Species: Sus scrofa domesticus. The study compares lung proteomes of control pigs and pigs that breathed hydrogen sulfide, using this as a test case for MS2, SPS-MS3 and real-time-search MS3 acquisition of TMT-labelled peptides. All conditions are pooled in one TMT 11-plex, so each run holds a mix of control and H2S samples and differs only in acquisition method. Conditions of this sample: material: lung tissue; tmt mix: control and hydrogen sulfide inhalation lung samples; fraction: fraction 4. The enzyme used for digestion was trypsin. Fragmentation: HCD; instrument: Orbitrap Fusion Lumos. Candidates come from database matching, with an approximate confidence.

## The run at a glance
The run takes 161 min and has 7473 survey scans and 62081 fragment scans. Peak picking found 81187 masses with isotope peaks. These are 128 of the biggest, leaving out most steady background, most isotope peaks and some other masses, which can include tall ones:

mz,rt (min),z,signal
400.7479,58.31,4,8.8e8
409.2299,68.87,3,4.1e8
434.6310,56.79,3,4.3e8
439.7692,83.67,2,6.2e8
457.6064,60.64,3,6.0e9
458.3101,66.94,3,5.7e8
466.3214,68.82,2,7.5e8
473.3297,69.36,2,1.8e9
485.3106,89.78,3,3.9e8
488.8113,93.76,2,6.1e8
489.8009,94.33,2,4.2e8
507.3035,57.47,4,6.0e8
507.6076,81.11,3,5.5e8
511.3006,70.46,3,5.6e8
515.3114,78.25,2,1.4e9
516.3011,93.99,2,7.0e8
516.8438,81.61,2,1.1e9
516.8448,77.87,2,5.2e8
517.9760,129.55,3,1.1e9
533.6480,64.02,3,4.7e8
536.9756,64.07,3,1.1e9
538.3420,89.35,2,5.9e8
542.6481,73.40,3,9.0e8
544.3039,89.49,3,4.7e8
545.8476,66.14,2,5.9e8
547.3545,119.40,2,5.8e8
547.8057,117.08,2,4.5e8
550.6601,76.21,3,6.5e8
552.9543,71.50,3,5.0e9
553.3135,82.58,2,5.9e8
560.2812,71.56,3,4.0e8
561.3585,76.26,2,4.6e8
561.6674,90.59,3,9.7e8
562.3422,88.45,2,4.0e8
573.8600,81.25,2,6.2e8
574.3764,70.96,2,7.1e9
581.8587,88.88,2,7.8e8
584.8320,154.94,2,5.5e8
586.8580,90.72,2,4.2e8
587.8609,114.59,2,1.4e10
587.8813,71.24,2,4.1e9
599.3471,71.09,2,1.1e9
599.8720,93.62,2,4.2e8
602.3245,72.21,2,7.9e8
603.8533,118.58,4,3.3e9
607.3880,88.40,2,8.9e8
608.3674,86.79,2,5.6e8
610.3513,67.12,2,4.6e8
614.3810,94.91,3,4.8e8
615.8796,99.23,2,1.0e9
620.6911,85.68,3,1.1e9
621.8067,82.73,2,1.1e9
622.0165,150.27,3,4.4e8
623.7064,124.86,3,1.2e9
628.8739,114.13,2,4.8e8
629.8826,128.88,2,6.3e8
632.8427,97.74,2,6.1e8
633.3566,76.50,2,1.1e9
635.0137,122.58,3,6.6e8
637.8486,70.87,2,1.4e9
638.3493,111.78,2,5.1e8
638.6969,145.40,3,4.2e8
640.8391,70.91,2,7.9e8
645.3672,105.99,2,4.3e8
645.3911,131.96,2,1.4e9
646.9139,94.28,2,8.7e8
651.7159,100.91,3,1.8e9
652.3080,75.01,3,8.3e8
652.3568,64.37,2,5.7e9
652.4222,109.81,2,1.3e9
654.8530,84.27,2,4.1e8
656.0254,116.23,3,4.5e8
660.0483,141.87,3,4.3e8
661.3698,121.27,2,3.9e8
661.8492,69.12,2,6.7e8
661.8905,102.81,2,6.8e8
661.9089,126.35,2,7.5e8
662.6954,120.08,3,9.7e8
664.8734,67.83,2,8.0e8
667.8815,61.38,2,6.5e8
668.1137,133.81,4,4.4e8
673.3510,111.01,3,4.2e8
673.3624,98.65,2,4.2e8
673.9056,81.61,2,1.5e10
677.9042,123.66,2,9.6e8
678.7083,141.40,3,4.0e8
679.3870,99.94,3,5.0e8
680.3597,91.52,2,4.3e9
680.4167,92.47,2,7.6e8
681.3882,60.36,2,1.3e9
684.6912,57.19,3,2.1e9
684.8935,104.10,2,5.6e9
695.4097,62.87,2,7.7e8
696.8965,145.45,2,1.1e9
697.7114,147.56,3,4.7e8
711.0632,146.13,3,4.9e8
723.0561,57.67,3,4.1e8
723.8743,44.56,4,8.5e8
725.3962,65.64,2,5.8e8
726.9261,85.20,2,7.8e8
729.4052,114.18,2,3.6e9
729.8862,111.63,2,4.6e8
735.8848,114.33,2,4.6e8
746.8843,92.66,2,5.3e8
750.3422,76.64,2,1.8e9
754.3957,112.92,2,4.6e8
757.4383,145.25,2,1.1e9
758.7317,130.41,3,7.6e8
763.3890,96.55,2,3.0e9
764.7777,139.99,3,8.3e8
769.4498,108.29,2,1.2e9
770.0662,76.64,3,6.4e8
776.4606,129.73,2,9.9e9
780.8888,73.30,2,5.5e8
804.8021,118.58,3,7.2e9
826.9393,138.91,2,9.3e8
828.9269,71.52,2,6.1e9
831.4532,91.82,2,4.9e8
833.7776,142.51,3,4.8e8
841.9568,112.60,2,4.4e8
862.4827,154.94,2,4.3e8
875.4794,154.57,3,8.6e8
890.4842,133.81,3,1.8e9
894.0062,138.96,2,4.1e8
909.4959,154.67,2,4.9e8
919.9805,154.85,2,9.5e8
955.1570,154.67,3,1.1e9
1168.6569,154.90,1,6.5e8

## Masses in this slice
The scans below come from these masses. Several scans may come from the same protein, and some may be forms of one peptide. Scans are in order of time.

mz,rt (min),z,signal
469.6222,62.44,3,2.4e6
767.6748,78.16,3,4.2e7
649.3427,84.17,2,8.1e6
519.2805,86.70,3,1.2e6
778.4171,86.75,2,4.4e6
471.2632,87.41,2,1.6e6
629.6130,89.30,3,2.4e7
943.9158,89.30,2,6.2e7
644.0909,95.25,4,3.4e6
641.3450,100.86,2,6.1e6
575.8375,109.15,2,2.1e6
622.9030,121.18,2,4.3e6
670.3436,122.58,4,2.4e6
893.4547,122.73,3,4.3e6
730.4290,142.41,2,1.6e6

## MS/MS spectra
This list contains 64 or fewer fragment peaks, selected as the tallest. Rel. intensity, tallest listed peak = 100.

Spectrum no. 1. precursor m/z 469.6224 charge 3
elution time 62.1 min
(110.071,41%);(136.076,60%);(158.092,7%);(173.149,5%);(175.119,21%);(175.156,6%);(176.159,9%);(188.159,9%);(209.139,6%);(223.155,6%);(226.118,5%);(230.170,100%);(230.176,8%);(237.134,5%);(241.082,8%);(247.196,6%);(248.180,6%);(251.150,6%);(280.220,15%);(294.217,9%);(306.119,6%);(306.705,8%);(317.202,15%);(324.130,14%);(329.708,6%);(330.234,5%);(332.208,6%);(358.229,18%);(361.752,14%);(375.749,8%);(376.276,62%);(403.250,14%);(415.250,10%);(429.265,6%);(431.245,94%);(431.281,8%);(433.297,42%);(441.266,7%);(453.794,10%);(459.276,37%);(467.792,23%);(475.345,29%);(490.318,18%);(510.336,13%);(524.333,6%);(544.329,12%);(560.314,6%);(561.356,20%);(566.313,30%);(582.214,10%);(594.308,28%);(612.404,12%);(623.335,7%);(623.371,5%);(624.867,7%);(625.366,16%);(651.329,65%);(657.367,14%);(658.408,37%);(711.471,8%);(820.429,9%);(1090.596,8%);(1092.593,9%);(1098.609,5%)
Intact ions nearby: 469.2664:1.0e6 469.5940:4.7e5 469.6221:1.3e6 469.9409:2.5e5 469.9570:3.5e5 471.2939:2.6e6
Proposed peptides: {"(+229.16)-K(+229.16)YPSLANR": "99%"}
Explained peaks:
y1	175.119
y5	560.314
y6	657.367
y7	820.429
b1^2	294.217
b2^2	375.749
b4^2	467.792
b5^2	524.333
y1-NH3	158.092
b4-NH3^2	459.276
imm. Y	136.076
whole tag	230.170

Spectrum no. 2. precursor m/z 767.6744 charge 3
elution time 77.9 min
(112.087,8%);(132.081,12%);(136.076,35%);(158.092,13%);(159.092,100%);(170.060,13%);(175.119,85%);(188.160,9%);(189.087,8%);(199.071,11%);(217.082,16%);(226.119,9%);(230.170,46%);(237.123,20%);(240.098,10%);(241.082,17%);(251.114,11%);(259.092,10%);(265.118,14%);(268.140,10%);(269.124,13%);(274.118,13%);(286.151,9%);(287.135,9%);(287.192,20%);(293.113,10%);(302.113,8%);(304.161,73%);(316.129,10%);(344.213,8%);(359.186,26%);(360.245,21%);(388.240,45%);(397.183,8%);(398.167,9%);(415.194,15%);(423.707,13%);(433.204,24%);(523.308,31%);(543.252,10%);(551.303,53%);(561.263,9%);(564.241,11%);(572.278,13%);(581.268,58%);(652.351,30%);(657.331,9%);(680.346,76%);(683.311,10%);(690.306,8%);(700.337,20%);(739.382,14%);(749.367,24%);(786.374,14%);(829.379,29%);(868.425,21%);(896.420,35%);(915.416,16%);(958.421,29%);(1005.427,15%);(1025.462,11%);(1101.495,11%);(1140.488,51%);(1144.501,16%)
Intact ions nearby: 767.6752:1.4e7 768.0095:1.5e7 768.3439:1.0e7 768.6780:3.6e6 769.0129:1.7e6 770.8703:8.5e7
Proposed peptides: {"(+229.16)-GTYESEEDWEEQREER": "99%"}
Explained peaks:
y1	175.119
y2	304.161
y3	433.204
y5^2	359.186
y6^2	423.707
y8^2	581.268
b1	287.192
b2	388.240
b3	551.303
b4	680.346
b6	896.420
b7	1025.462
b8	1140.488
y1-NH3	158.092
y2-H2O	286.151
y2-NH3	287.135
y3-H2O	415.194
y4-NH3	572.278
y5-NH3	700.337
y6-NH3	829.379
y7-NH3	958.421
y8-NH3	1144.501
b5-H2O	749.367
a2	360.245
a3	523.308
a4	652.351
a6	868.425
internal-ES-CO	189.087
internal-ES-H2O	199.071
internal-ES	217.082
internal-TY-CO	237.123
internal-EE-H2O	241.082
internal-EE	259.092
internal-TY	265.118
internal-DW-CO	274.118
internal-YE	293.113
internal-DW	302.113
internal-WE	316.129
internal-EEQR	543.252
imm. R-NH3	112.087
imm. Y	136.076
imm. W	159.092
whole tag	230.170

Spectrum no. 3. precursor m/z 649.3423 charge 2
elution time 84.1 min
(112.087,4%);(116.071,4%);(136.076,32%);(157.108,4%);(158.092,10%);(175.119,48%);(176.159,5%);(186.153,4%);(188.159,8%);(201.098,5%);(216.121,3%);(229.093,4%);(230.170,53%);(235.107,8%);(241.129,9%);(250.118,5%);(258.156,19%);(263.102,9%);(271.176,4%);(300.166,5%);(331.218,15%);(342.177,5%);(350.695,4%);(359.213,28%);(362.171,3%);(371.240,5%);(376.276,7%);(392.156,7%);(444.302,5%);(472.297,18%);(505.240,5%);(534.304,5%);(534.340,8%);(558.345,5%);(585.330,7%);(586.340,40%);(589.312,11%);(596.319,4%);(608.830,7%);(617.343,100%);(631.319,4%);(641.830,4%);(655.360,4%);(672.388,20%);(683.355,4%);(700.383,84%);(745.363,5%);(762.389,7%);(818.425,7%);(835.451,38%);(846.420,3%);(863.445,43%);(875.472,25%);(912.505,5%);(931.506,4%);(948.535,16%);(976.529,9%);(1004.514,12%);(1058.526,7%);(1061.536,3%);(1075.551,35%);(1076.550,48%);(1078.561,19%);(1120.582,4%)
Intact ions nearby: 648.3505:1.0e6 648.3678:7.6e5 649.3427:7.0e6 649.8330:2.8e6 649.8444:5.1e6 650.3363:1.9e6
Proposed peptides: {"(+229.16)-ELNNYIM(+15.99)R": "99%"}
Explained peaks:
y1	175.119
b1	359.213
b2	472.297
b3	586.340
b4	700.383
b5	863.445
b6	976.529
y1-H2O	157.108
y1-NH3	158.092
y2-CH4SO	258.156
y3-CH4SO	371.240
y4-CH4SO	534.304
y6-CH4SO	762.389
y7-CH4SO	875.472
b4-NH3	683.355
b5-NH3	846.420
a1	331.218
a2	444.302
a3	558.345
a4	672.388
a5	835.451
a6	948.535
p-CH4SO^2	617.343
internal-LNN	342.177
internal-NNY	392.156
internal-LNNY	505.240
imm. R-NH3	112.087
imm. Y	136.076
whole tag	230.170

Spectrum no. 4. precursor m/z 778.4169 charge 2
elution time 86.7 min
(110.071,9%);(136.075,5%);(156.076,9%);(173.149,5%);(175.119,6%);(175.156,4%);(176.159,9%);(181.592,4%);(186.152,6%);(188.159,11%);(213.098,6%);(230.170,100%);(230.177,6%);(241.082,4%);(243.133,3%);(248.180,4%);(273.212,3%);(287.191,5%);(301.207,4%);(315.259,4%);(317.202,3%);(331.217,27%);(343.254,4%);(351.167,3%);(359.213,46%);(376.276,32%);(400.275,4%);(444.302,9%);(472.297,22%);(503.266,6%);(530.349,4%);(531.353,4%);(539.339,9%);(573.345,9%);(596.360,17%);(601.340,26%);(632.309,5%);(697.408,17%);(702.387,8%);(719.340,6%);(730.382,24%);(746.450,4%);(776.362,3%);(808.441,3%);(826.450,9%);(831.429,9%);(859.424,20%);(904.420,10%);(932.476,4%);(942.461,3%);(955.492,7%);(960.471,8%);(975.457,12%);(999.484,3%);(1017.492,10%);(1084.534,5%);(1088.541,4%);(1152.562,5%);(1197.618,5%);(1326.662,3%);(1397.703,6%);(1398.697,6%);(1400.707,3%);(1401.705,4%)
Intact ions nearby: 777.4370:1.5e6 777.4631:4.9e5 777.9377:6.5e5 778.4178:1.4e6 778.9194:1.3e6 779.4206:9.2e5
Proposed peptides: {"(+229.16)-ELEEETGYK(+229.16)": "99%"}
Explained peaks:
y1	376.276
y2	539.339
y3	596.360
y4	697.408
y5	826.450
y6	955.492
y7	1084.534
y8	1197.618
b1	359.213
b2	472.297
b3	601.340
b4	730.382
b5	859.424
b6	960.471
b7	1017.492
y5-H2O	808.441
b6-H2O	942.461
b7-H2O	999.484
a1	331.217
a2	444.302
a3	573.345
a4	702.387
a5	831.429
a6	932.476
internal-LE	243.133
imm. Y	136.075
whole tag	230.170

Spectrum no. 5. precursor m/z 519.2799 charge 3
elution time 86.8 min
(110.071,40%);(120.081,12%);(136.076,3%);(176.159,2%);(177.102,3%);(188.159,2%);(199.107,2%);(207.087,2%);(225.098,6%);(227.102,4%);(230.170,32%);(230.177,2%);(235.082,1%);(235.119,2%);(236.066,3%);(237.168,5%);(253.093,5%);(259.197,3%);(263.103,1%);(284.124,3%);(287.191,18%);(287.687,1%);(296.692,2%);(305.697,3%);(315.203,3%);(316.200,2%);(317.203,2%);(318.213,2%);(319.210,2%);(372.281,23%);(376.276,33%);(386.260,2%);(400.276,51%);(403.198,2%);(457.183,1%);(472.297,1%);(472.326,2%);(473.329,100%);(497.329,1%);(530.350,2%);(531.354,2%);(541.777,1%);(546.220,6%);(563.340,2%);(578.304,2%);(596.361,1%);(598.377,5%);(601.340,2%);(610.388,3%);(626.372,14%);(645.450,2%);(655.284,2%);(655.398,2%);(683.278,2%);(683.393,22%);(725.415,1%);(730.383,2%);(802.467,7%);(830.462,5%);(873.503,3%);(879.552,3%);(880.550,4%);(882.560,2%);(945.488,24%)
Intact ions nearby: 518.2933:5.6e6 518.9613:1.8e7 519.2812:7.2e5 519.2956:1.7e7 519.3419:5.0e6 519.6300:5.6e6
The same neutral mass as scan 4, in a different charge state and at about the same time. Shared peaks include scan 4's b2, b3, b4, y1 and y3.
Proposed peptides: {"(+229.16)-ELEEETGYK(+229.16)": "90%"}
Explained peaks:
y1	376.276
y3	596.361
b2	472.297
b3	601.340
b4	730.383
imm. Y	136.076
whole tag	230.170
Likely interfering peptide: (+229.16)-GLPEGFDHPK(+229.16) (3+), giving b2 400.276, y2 473.329, b3 497.329, y3 610.388, b4 626.372, b5 683.393, y4 725.415, b6 830.462, b7 945.488

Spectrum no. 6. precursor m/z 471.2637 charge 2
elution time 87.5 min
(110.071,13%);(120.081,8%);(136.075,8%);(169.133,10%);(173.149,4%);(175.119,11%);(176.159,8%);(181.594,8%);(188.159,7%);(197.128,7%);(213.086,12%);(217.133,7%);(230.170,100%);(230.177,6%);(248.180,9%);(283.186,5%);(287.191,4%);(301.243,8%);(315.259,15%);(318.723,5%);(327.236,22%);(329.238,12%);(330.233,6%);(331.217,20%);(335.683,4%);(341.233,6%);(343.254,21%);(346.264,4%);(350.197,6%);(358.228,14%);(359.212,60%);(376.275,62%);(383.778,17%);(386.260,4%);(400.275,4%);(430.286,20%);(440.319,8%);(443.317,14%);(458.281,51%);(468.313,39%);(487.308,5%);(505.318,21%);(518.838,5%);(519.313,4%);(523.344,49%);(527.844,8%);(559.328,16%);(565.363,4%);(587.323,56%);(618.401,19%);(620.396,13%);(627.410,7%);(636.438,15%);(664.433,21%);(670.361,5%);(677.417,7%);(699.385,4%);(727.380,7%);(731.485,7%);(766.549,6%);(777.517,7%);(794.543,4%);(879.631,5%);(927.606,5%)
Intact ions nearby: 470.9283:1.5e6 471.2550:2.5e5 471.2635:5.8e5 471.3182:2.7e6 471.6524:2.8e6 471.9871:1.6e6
Proposed peptides: no reliable match

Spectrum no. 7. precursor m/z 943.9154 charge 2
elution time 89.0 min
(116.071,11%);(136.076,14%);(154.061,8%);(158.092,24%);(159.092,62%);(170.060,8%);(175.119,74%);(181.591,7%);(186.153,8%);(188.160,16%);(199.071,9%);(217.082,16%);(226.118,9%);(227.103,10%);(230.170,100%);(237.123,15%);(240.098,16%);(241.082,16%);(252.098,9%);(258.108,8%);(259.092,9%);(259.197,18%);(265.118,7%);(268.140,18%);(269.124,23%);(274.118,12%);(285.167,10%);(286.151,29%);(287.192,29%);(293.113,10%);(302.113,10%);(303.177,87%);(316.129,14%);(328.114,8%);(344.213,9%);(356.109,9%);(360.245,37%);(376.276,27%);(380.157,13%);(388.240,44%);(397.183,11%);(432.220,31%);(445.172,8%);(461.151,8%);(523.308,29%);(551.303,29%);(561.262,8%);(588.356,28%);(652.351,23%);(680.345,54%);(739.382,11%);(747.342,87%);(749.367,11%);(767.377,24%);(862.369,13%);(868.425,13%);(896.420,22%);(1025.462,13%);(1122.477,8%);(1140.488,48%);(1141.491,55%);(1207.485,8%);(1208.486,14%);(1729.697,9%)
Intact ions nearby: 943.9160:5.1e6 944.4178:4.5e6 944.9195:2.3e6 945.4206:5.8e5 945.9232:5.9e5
Relative to scan 2, the neutral mass is about 414.19 Da lighter. Shared peaks include that scan's b1, b2, b3, b4, b6, b7, b8 and y1.
Proposed peptides: {"(+229.16)-GTYESEEDWEEQR": "99%"}
Explained peaks:
y1	175.119
y2	303.177
y3	432.220
y4	561.262
y5	747.342
y6	862.369
y9	1207.485
b1	287.192
b2	388.240
b3	551.303
b4	680.345
b5	767.377
b6	896.420
b7	1025.462
b8	1140.488
y1-NH3	158.092
y2-H2O	285.167
y2-NH3	286.151
b5-H2O	749.367
b8-H2O	1122.477
a1	259.197
a2	360.245
a3	523.308
a4	652.351
a5	739.382
a6	868.425
internal-ES-H2O	199.071
internal-ES	217.082
internal-TY-CO	237.123
internal-EQ-H2O	240.098
internal-EE-H2O	241.082
internal-EQ	258.108
internal-EE	259.092
internal-TY	265.118
internal-DW-CO	274.118
internal-YE	293.113
internal-DW	302.113
internal-WE	316.129
internal-WEE	445.172
internal-SEED	461.151
imm. Y	136.076
imm. W	159.092
whole tag	230.170
b8 M+1	1141.491

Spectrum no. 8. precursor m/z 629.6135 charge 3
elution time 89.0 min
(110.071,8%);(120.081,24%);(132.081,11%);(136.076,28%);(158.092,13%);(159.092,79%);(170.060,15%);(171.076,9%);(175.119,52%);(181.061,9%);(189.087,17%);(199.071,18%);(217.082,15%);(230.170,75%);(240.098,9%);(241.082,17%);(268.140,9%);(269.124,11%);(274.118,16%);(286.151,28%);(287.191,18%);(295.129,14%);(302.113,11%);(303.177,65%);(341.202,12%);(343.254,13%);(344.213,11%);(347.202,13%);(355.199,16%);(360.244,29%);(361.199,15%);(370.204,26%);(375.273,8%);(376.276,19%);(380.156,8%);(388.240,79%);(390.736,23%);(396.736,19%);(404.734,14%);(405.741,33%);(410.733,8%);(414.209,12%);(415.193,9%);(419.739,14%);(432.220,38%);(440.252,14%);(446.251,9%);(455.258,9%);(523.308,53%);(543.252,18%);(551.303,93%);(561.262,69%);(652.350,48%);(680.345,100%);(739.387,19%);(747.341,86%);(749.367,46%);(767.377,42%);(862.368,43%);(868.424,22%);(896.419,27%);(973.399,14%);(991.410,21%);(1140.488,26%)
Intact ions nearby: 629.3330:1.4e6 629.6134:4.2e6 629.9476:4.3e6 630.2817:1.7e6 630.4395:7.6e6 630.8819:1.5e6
Same neutral mass as scan 7, at another charge and at about the same time. Recurring here: that scan's b6, b8, y1, y2, y3, y4, y5 and y6.
Proposed peptides: {"(+229.16)-GTYESEEDWEEQR": "99%"}
Explained peaks:
y1	175.119
y2	303.177
y3	432.220
y4	561.262
y5	747.341
y6	862.368
y7	991.410
b1	287.191
b2	388.240
b3	551.303
b4	680.345
b5	767.377
b6	896.419
b8	1140.488
y1-NH3	158.092
y2-NH3	286.151
y3-H2O	414.209
y3-NH3	415.193
y4-H2O	543.252
y7-H2O	973.399
b5-H2O	749.367
a2	360.244
a3	523.308
a4	652.350
a6	868.424
internal-ES-CO	189.087
internal-ES-H2O	199.071
internal-ES	217.082
internal-DW-CO	274.118
internal-DW	302.113
imm. Y	136.076
imm. W	159.092
whole tag	230.170

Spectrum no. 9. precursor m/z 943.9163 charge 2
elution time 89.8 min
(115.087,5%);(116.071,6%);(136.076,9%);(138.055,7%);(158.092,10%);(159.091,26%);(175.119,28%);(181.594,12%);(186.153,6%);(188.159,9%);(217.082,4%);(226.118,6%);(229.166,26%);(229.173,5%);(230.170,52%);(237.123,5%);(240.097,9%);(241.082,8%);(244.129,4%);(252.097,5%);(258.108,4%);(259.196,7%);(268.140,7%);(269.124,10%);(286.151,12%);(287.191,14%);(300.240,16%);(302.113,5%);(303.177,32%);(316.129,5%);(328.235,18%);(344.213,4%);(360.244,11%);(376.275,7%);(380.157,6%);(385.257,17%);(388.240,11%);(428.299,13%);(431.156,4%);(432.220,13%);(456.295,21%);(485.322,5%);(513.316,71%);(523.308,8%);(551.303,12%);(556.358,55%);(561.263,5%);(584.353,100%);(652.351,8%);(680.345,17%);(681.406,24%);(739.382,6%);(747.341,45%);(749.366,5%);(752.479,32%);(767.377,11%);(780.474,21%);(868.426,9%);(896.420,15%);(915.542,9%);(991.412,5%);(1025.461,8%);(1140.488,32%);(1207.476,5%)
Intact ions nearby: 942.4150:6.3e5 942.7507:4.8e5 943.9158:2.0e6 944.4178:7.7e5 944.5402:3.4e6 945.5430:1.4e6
The same neutral mass as scan 8, in a different charge state. The peaks in common include scan 8's b6, b8, y1, y2, y3, y4, y5 and y7.
Proposed peptides: {"(+229.16)-GTYESEEDWEEQR": "99%"}
Explained peaks:
y1	175.119
y2	303.177
y3	432.220
y4	561.263
y5	747.341
y7	991.412
y9	1207.476
b1	287.191
b2	388.240
b3	551.303
b4	680.345
b5	767.377
b6	896.420
b7	1025.461
b8	1140.488
y1-NH3	158.092
y2-NH3	286.151
b5-H2O	749.366
a1	259.196
a2	360.244
a3	523.308
a4	652.351
a5	739.382
a6	868.426
internal-EDW	431.156
imm. Y	136.076
imm. W	159.091
whole tag	230.170

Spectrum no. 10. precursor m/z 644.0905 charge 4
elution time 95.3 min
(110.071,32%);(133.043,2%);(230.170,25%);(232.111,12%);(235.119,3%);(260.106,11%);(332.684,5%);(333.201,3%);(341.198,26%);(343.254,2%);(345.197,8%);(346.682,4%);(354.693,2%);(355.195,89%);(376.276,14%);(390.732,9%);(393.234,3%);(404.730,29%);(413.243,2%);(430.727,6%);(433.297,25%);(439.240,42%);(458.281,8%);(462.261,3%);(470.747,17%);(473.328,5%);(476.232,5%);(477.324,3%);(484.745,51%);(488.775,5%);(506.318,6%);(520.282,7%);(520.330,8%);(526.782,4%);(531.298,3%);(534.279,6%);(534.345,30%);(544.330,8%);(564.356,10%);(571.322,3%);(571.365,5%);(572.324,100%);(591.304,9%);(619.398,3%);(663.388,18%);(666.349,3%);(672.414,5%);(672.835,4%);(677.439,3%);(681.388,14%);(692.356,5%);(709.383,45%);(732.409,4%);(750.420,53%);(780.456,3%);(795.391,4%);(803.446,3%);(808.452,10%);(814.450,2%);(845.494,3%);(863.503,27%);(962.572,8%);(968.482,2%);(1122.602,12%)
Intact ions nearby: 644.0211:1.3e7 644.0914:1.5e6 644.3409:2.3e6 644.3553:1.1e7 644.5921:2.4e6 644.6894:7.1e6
Proposed peptides: {"(+229.16)-IVETHNEEYPHTFQVSGK(+229.16)": "90%"}
Explained peaks:
y1	376.276
y2	433.297
y3	520.330
y4	619.398
b1	343.254
b3	571.365
b4	672.414
b6^2	462.261
b7^2	526.782
b8^2	591.304
b9^2	672.835
imm. H	110.071
whole tag	230.170
Likely interfering peptide: (+229.16)-DLNHVC(+57.02)VISETGK(+229.16) (3+), giving b2 458.281, y3 534.345, b3 572.324, y4 663.388, b4 709.383, y5 750.420, b5 808.452, y6 863.503, y7 962.572, b6 968.482, y8 1122.602

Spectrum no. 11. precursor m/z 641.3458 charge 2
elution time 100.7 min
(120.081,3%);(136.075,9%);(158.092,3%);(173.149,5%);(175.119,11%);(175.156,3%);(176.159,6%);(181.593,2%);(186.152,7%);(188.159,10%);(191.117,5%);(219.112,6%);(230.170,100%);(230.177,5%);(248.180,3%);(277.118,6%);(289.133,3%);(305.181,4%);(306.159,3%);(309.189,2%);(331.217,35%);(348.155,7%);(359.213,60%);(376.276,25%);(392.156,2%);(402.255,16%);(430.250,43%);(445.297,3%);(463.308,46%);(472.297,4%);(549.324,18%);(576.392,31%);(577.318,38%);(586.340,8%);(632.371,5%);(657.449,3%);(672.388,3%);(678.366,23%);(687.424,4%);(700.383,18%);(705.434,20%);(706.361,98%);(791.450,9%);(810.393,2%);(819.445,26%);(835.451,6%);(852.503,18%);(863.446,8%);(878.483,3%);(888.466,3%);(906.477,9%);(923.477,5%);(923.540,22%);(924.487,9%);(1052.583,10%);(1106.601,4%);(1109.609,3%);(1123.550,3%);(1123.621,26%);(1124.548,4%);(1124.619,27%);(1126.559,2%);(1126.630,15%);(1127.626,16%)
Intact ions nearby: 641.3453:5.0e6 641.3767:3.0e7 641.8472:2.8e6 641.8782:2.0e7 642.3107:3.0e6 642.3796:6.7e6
Against scan 3, the neutral mass is about 15.99 Da lighter. Shared peaks include that scan's b1, b2, b3, b4, b5 and y1.
Proposed peptides: {"(+229.16)-ELNNYIMR": "99%"}
Explained peaks:
y1	175.119
y2	306.159
y6	810.393
y7	923.477
b1	359.213
b2	472.297
b3	586.340
b4	700.383
b5	863.446
y1-NH3	158.092
y2-NH3	289.133
a1	331.217
a4	672.388
a5	835.451
imm. Y	136.075
whole tag	230.170
Likely interfering peptide: (+229.16)-EAFEISK(+229.16) (2+), giving y1 376.276, b2 430.250, y2 463.308, y3 576.392, b3 577.318, y4 705.434, b4 706.361, b5 819.445, y5 852.503, b6 906.477, y6 923.540

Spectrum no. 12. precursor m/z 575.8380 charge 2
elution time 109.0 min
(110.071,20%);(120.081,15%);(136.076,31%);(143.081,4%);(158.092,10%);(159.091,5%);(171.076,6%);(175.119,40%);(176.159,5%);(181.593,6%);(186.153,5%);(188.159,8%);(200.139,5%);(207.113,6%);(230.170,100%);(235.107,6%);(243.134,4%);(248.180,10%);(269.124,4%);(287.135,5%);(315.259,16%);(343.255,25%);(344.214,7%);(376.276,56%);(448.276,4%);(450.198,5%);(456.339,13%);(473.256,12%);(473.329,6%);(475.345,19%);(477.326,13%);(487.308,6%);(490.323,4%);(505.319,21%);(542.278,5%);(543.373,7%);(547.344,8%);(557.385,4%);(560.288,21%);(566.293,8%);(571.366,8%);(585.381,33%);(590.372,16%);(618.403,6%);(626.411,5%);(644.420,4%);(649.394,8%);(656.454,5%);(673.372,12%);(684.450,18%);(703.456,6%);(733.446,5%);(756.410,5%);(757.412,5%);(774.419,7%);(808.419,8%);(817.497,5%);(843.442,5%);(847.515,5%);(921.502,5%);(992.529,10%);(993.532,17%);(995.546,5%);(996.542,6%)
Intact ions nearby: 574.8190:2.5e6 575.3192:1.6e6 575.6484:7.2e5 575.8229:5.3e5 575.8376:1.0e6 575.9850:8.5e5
Proposed peptides: {"(+229.16)-LLEVYER": "85%", "none of these": "15%"}
Explained peaks:
y1	175.119
y4	566.293
y6	808.419
b1	343.255
b2	456.339
b3	585.381
b4	684.450
b5	847.515
y1-NH3	158.092
y2-NH3	287.135
y3-NH3	450.198
a1	315.259
a3	557.385
a4	656.454
imm. Y	136.076
whole tag	230.170
Likely interfering peptide: (+229.16)-NESLTSMNLEK(+229.16) (3+), giving y1 376.276, b2 473.256, y2 505.319, b3 560.288, y3 618.403, b4 673.372, b5 774.419

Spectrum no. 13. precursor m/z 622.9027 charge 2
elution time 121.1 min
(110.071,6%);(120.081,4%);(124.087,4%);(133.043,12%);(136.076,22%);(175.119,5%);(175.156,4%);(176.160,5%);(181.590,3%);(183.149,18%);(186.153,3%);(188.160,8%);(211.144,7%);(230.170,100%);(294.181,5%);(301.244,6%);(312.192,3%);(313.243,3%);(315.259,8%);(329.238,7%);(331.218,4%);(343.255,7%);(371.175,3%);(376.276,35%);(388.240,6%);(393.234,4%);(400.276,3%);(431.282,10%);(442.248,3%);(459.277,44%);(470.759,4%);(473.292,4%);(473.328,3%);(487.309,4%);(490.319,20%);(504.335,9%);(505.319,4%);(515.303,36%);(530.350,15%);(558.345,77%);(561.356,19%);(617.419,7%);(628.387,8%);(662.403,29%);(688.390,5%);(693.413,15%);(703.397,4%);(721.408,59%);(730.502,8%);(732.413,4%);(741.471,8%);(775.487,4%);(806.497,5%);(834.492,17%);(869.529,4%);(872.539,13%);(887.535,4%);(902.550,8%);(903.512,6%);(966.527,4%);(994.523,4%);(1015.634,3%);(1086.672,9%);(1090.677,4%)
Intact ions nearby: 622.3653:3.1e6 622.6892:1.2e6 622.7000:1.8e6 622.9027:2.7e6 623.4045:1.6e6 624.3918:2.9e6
Proposed peptides: {"(+229.16)-IGDILQK(+229.16)": "80%", "(+229.16)-LGDLLQK(+229.16)": "10%", "(+229.16)-LGDILQK(+229.16)": "10%"}
The I/L forms fit the peaks equally well.
Explained peaks, assuming the first:
y1	376.276
y2	504.335
y3	617.419
y4	730.502
y6	902.550
b1	343.255
b2	400.276
b3	515.303
b4	628.387
b5	741.471
b6	869.529
a1	315.259
a3	487.309
whole tag	230.170

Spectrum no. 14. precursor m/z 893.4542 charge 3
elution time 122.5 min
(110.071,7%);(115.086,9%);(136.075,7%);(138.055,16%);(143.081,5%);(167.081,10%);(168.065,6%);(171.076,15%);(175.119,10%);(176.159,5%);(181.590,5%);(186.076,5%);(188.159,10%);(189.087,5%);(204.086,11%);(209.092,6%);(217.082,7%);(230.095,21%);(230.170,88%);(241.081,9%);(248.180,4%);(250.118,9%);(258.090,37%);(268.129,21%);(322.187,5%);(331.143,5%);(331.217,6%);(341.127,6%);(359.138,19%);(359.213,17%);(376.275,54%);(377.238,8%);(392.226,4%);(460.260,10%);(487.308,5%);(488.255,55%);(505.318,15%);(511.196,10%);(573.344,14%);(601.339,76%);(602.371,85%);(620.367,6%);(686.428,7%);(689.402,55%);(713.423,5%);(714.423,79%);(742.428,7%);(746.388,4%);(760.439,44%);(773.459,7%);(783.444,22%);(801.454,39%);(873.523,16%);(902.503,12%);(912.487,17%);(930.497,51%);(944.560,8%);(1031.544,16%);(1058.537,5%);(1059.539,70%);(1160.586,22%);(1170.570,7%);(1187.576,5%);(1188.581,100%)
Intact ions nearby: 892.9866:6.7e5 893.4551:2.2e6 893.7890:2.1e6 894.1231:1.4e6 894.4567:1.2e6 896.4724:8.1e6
Proposed peptides: {"(+229.16)-EELLSEEEPC(+57.02)TSTAIASPEK(+229.16)": "99%"}
Explained peaks:
y1	376.275
y2	505.318
y3	602.371
y4	689.402
y5	760.439
y6	873.523
y7	944.560
b1	359.213
b2	488.255
b3	601.339
b4	714.423
b5	801.454
b6	930.497
b7	1059.539
b8	1188.581
y2-H2O	487.308
y5-H2O	742.428
b5-H2O	783.444
b6-H2O	912.487
b8-H2O	1170.570
a1	331.217
a2	460.260
a3	573.344
a4	686.428
a5	773.459
a6	902.503
a7	1031.544
a8	1160.586
internal-TS-H2O	171.076
internal-TS	189.087
internal-SE	217.082
internal-PC(+57.02)-CO	230.095
internal-PC(+57.02)	258.090
internal-PC(+57.02)T-H2O	341.127
internal-PC(+57.02)T	359.138
whole tag	230.170

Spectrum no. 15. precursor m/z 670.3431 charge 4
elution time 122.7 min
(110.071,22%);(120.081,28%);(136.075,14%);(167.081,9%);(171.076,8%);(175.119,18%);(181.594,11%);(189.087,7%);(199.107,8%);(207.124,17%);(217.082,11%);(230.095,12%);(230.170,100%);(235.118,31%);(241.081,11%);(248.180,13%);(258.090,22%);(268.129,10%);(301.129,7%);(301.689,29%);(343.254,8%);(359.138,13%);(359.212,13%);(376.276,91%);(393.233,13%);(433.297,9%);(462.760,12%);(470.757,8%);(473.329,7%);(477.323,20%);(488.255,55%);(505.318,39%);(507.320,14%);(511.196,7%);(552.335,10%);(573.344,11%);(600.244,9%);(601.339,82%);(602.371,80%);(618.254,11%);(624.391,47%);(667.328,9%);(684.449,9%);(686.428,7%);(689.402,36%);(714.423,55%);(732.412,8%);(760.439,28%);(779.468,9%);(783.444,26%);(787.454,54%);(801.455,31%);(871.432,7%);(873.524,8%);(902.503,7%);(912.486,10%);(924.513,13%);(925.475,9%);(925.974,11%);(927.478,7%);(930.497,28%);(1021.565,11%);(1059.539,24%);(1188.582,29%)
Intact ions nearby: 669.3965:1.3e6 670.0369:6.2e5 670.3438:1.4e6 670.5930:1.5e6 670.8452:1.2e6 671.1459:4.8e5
Same neutral mass as scan 14, in a different charge state and at about the same time. Shared peaks include scan 14's b7, b8, y1, y2, y3, y4, y5 and y6.
Proposed peptides: {"(+229.16)-EELLSEEEPC(+57.02)TSTAIASPEK(+229.16)": "99%"}
Explained peaks:
y1	376.276
y2	505.318
y3	602.371
y3^2	301.689
y4	689.402
y5	760.439
y6	873.524
b1	359.212
b2	488.255
b3	601.339
b4	714.423
b5	801.455
b6	930.497
b7	1059.539
b8	1188.582
b5-H2O	783.444
b6-H2O	912.486
a3	573.344
a4	686.428
a6	902.503
internal-TS-H2O	171.076
internal-TS	189.087
internal-SE	217.082
internal-PC(+57.02)-CO	230.095
internal-PC(+57.02)	258.090
internal-PC(+57.02)T	359.138
internal-PC(+57.02)TSTA	618.254
whole tag	230.170

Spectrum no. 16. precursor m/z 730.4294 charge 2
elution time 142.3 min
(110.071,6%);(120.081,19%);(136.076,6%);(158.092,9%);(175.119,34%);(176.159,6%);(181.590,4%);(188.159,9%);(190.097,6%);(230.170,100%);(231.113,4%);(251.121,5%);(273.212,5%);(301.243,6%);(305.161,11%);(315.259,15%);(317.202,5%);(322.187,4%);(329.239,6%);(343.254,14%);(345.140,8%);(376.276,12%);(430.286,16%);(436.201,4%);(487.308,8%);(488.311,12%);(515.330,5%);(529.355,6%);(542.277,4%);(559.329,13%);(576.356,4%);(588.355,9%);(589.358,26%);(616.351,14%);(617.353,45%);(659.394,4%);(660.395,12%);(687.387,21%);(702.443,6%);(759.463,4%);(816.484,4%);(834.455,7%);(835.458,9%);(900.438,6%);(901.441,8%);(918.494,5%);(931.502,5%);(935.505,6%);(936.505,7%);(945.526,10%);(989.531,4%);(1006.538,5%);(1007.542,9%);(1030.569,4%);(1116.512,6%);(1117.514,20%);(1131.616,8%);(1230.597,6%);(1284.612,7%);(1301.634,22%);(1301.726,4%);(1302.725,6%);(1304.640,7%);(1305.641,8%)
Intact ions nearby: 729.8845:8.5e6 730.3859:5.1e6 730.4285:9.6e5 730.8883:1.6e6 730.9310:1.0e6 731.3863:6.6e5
Proposed peptides: {"(+229.16)-VTVMVGELVGAR": "99%"}
Explained peaks:
y1	175.119
y5	515.330
y9	931.502
y10	1030.569
y11	1131.616
b1	329.239
b2	430.286
b3	529.355
b4	660.395
b5	759.463
b6	816.484
b7	945.526
y1-NH3	158.092
a1	301.243
whole tag	230.170

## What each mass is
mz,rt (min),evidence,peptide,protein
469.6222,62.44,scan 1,(+229.16)-K(+229.16)YPSLANR,DNM1L
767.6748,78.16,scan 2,(+229.16)-GTYESEEDWEEQREER,AQP5
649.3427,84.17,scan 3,(+229.16)-ELNNYIM(+15.99)R,NOP58
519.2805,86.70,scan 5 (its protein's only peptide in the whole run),(+229.16)-ELEEETGYK(+229.16),NUDT5 (rests on one peptide)
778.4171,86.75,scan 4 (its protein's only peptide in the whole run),(+229.16)-ELEEETGYK(+229.16),NUDT5 (rests on one peptide)
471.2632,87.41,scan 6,unlabelled,-
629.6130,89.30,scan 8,(+229.16)-GTYESEEDWEEQR,AQP5
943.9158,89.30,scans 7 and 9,(+229.16)-GTYESEEDWEEQR,AQP5
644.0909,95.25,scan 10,(+229.16)-IVETHNEEYPHTFQVSGK(+229.16),DNM1L
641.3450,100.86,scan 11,(+229.16)-ELNNYIMR,NOP58
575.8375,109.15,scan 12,(+229.16)-LLEVYER,a variant or close relative of DNM1L
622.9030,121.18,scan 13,(+229.16)-IGDILQK(+229.16) (I or L uncertain),DNM1L
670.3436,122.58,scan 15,(+229.16)-EELLSEEEPC(+57.02)TSTAIASPEK(+229.16),NOP58
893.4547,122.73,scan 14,(+229.16)-EELLSEEEPC(+57.02)TSTAIASPEK(+229.16),NOP58
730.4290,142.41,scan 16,(+229.16)-VTVMVGELVGAR,NOP58

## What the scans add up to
- Scans 1, 10, 12 and 13: 4 peptides of Dynamin-1-like protein (DNM1L, A0A8D1R4P0) or of its close relatives.
- Scans 2, 7, 8 and 9: 2 peptides of Aquaporin-5 (AQP5, A8W649). These scans cover residues 241-256 of its 265 residues.
- Scans 3, 11, 14, 15 and 16: 3 peptides of Nucleolar protein 58 (NOP58, A0A0B8RSI3). These scans cover residues 175-182, 286-297 and 506-525 of its 537 residues.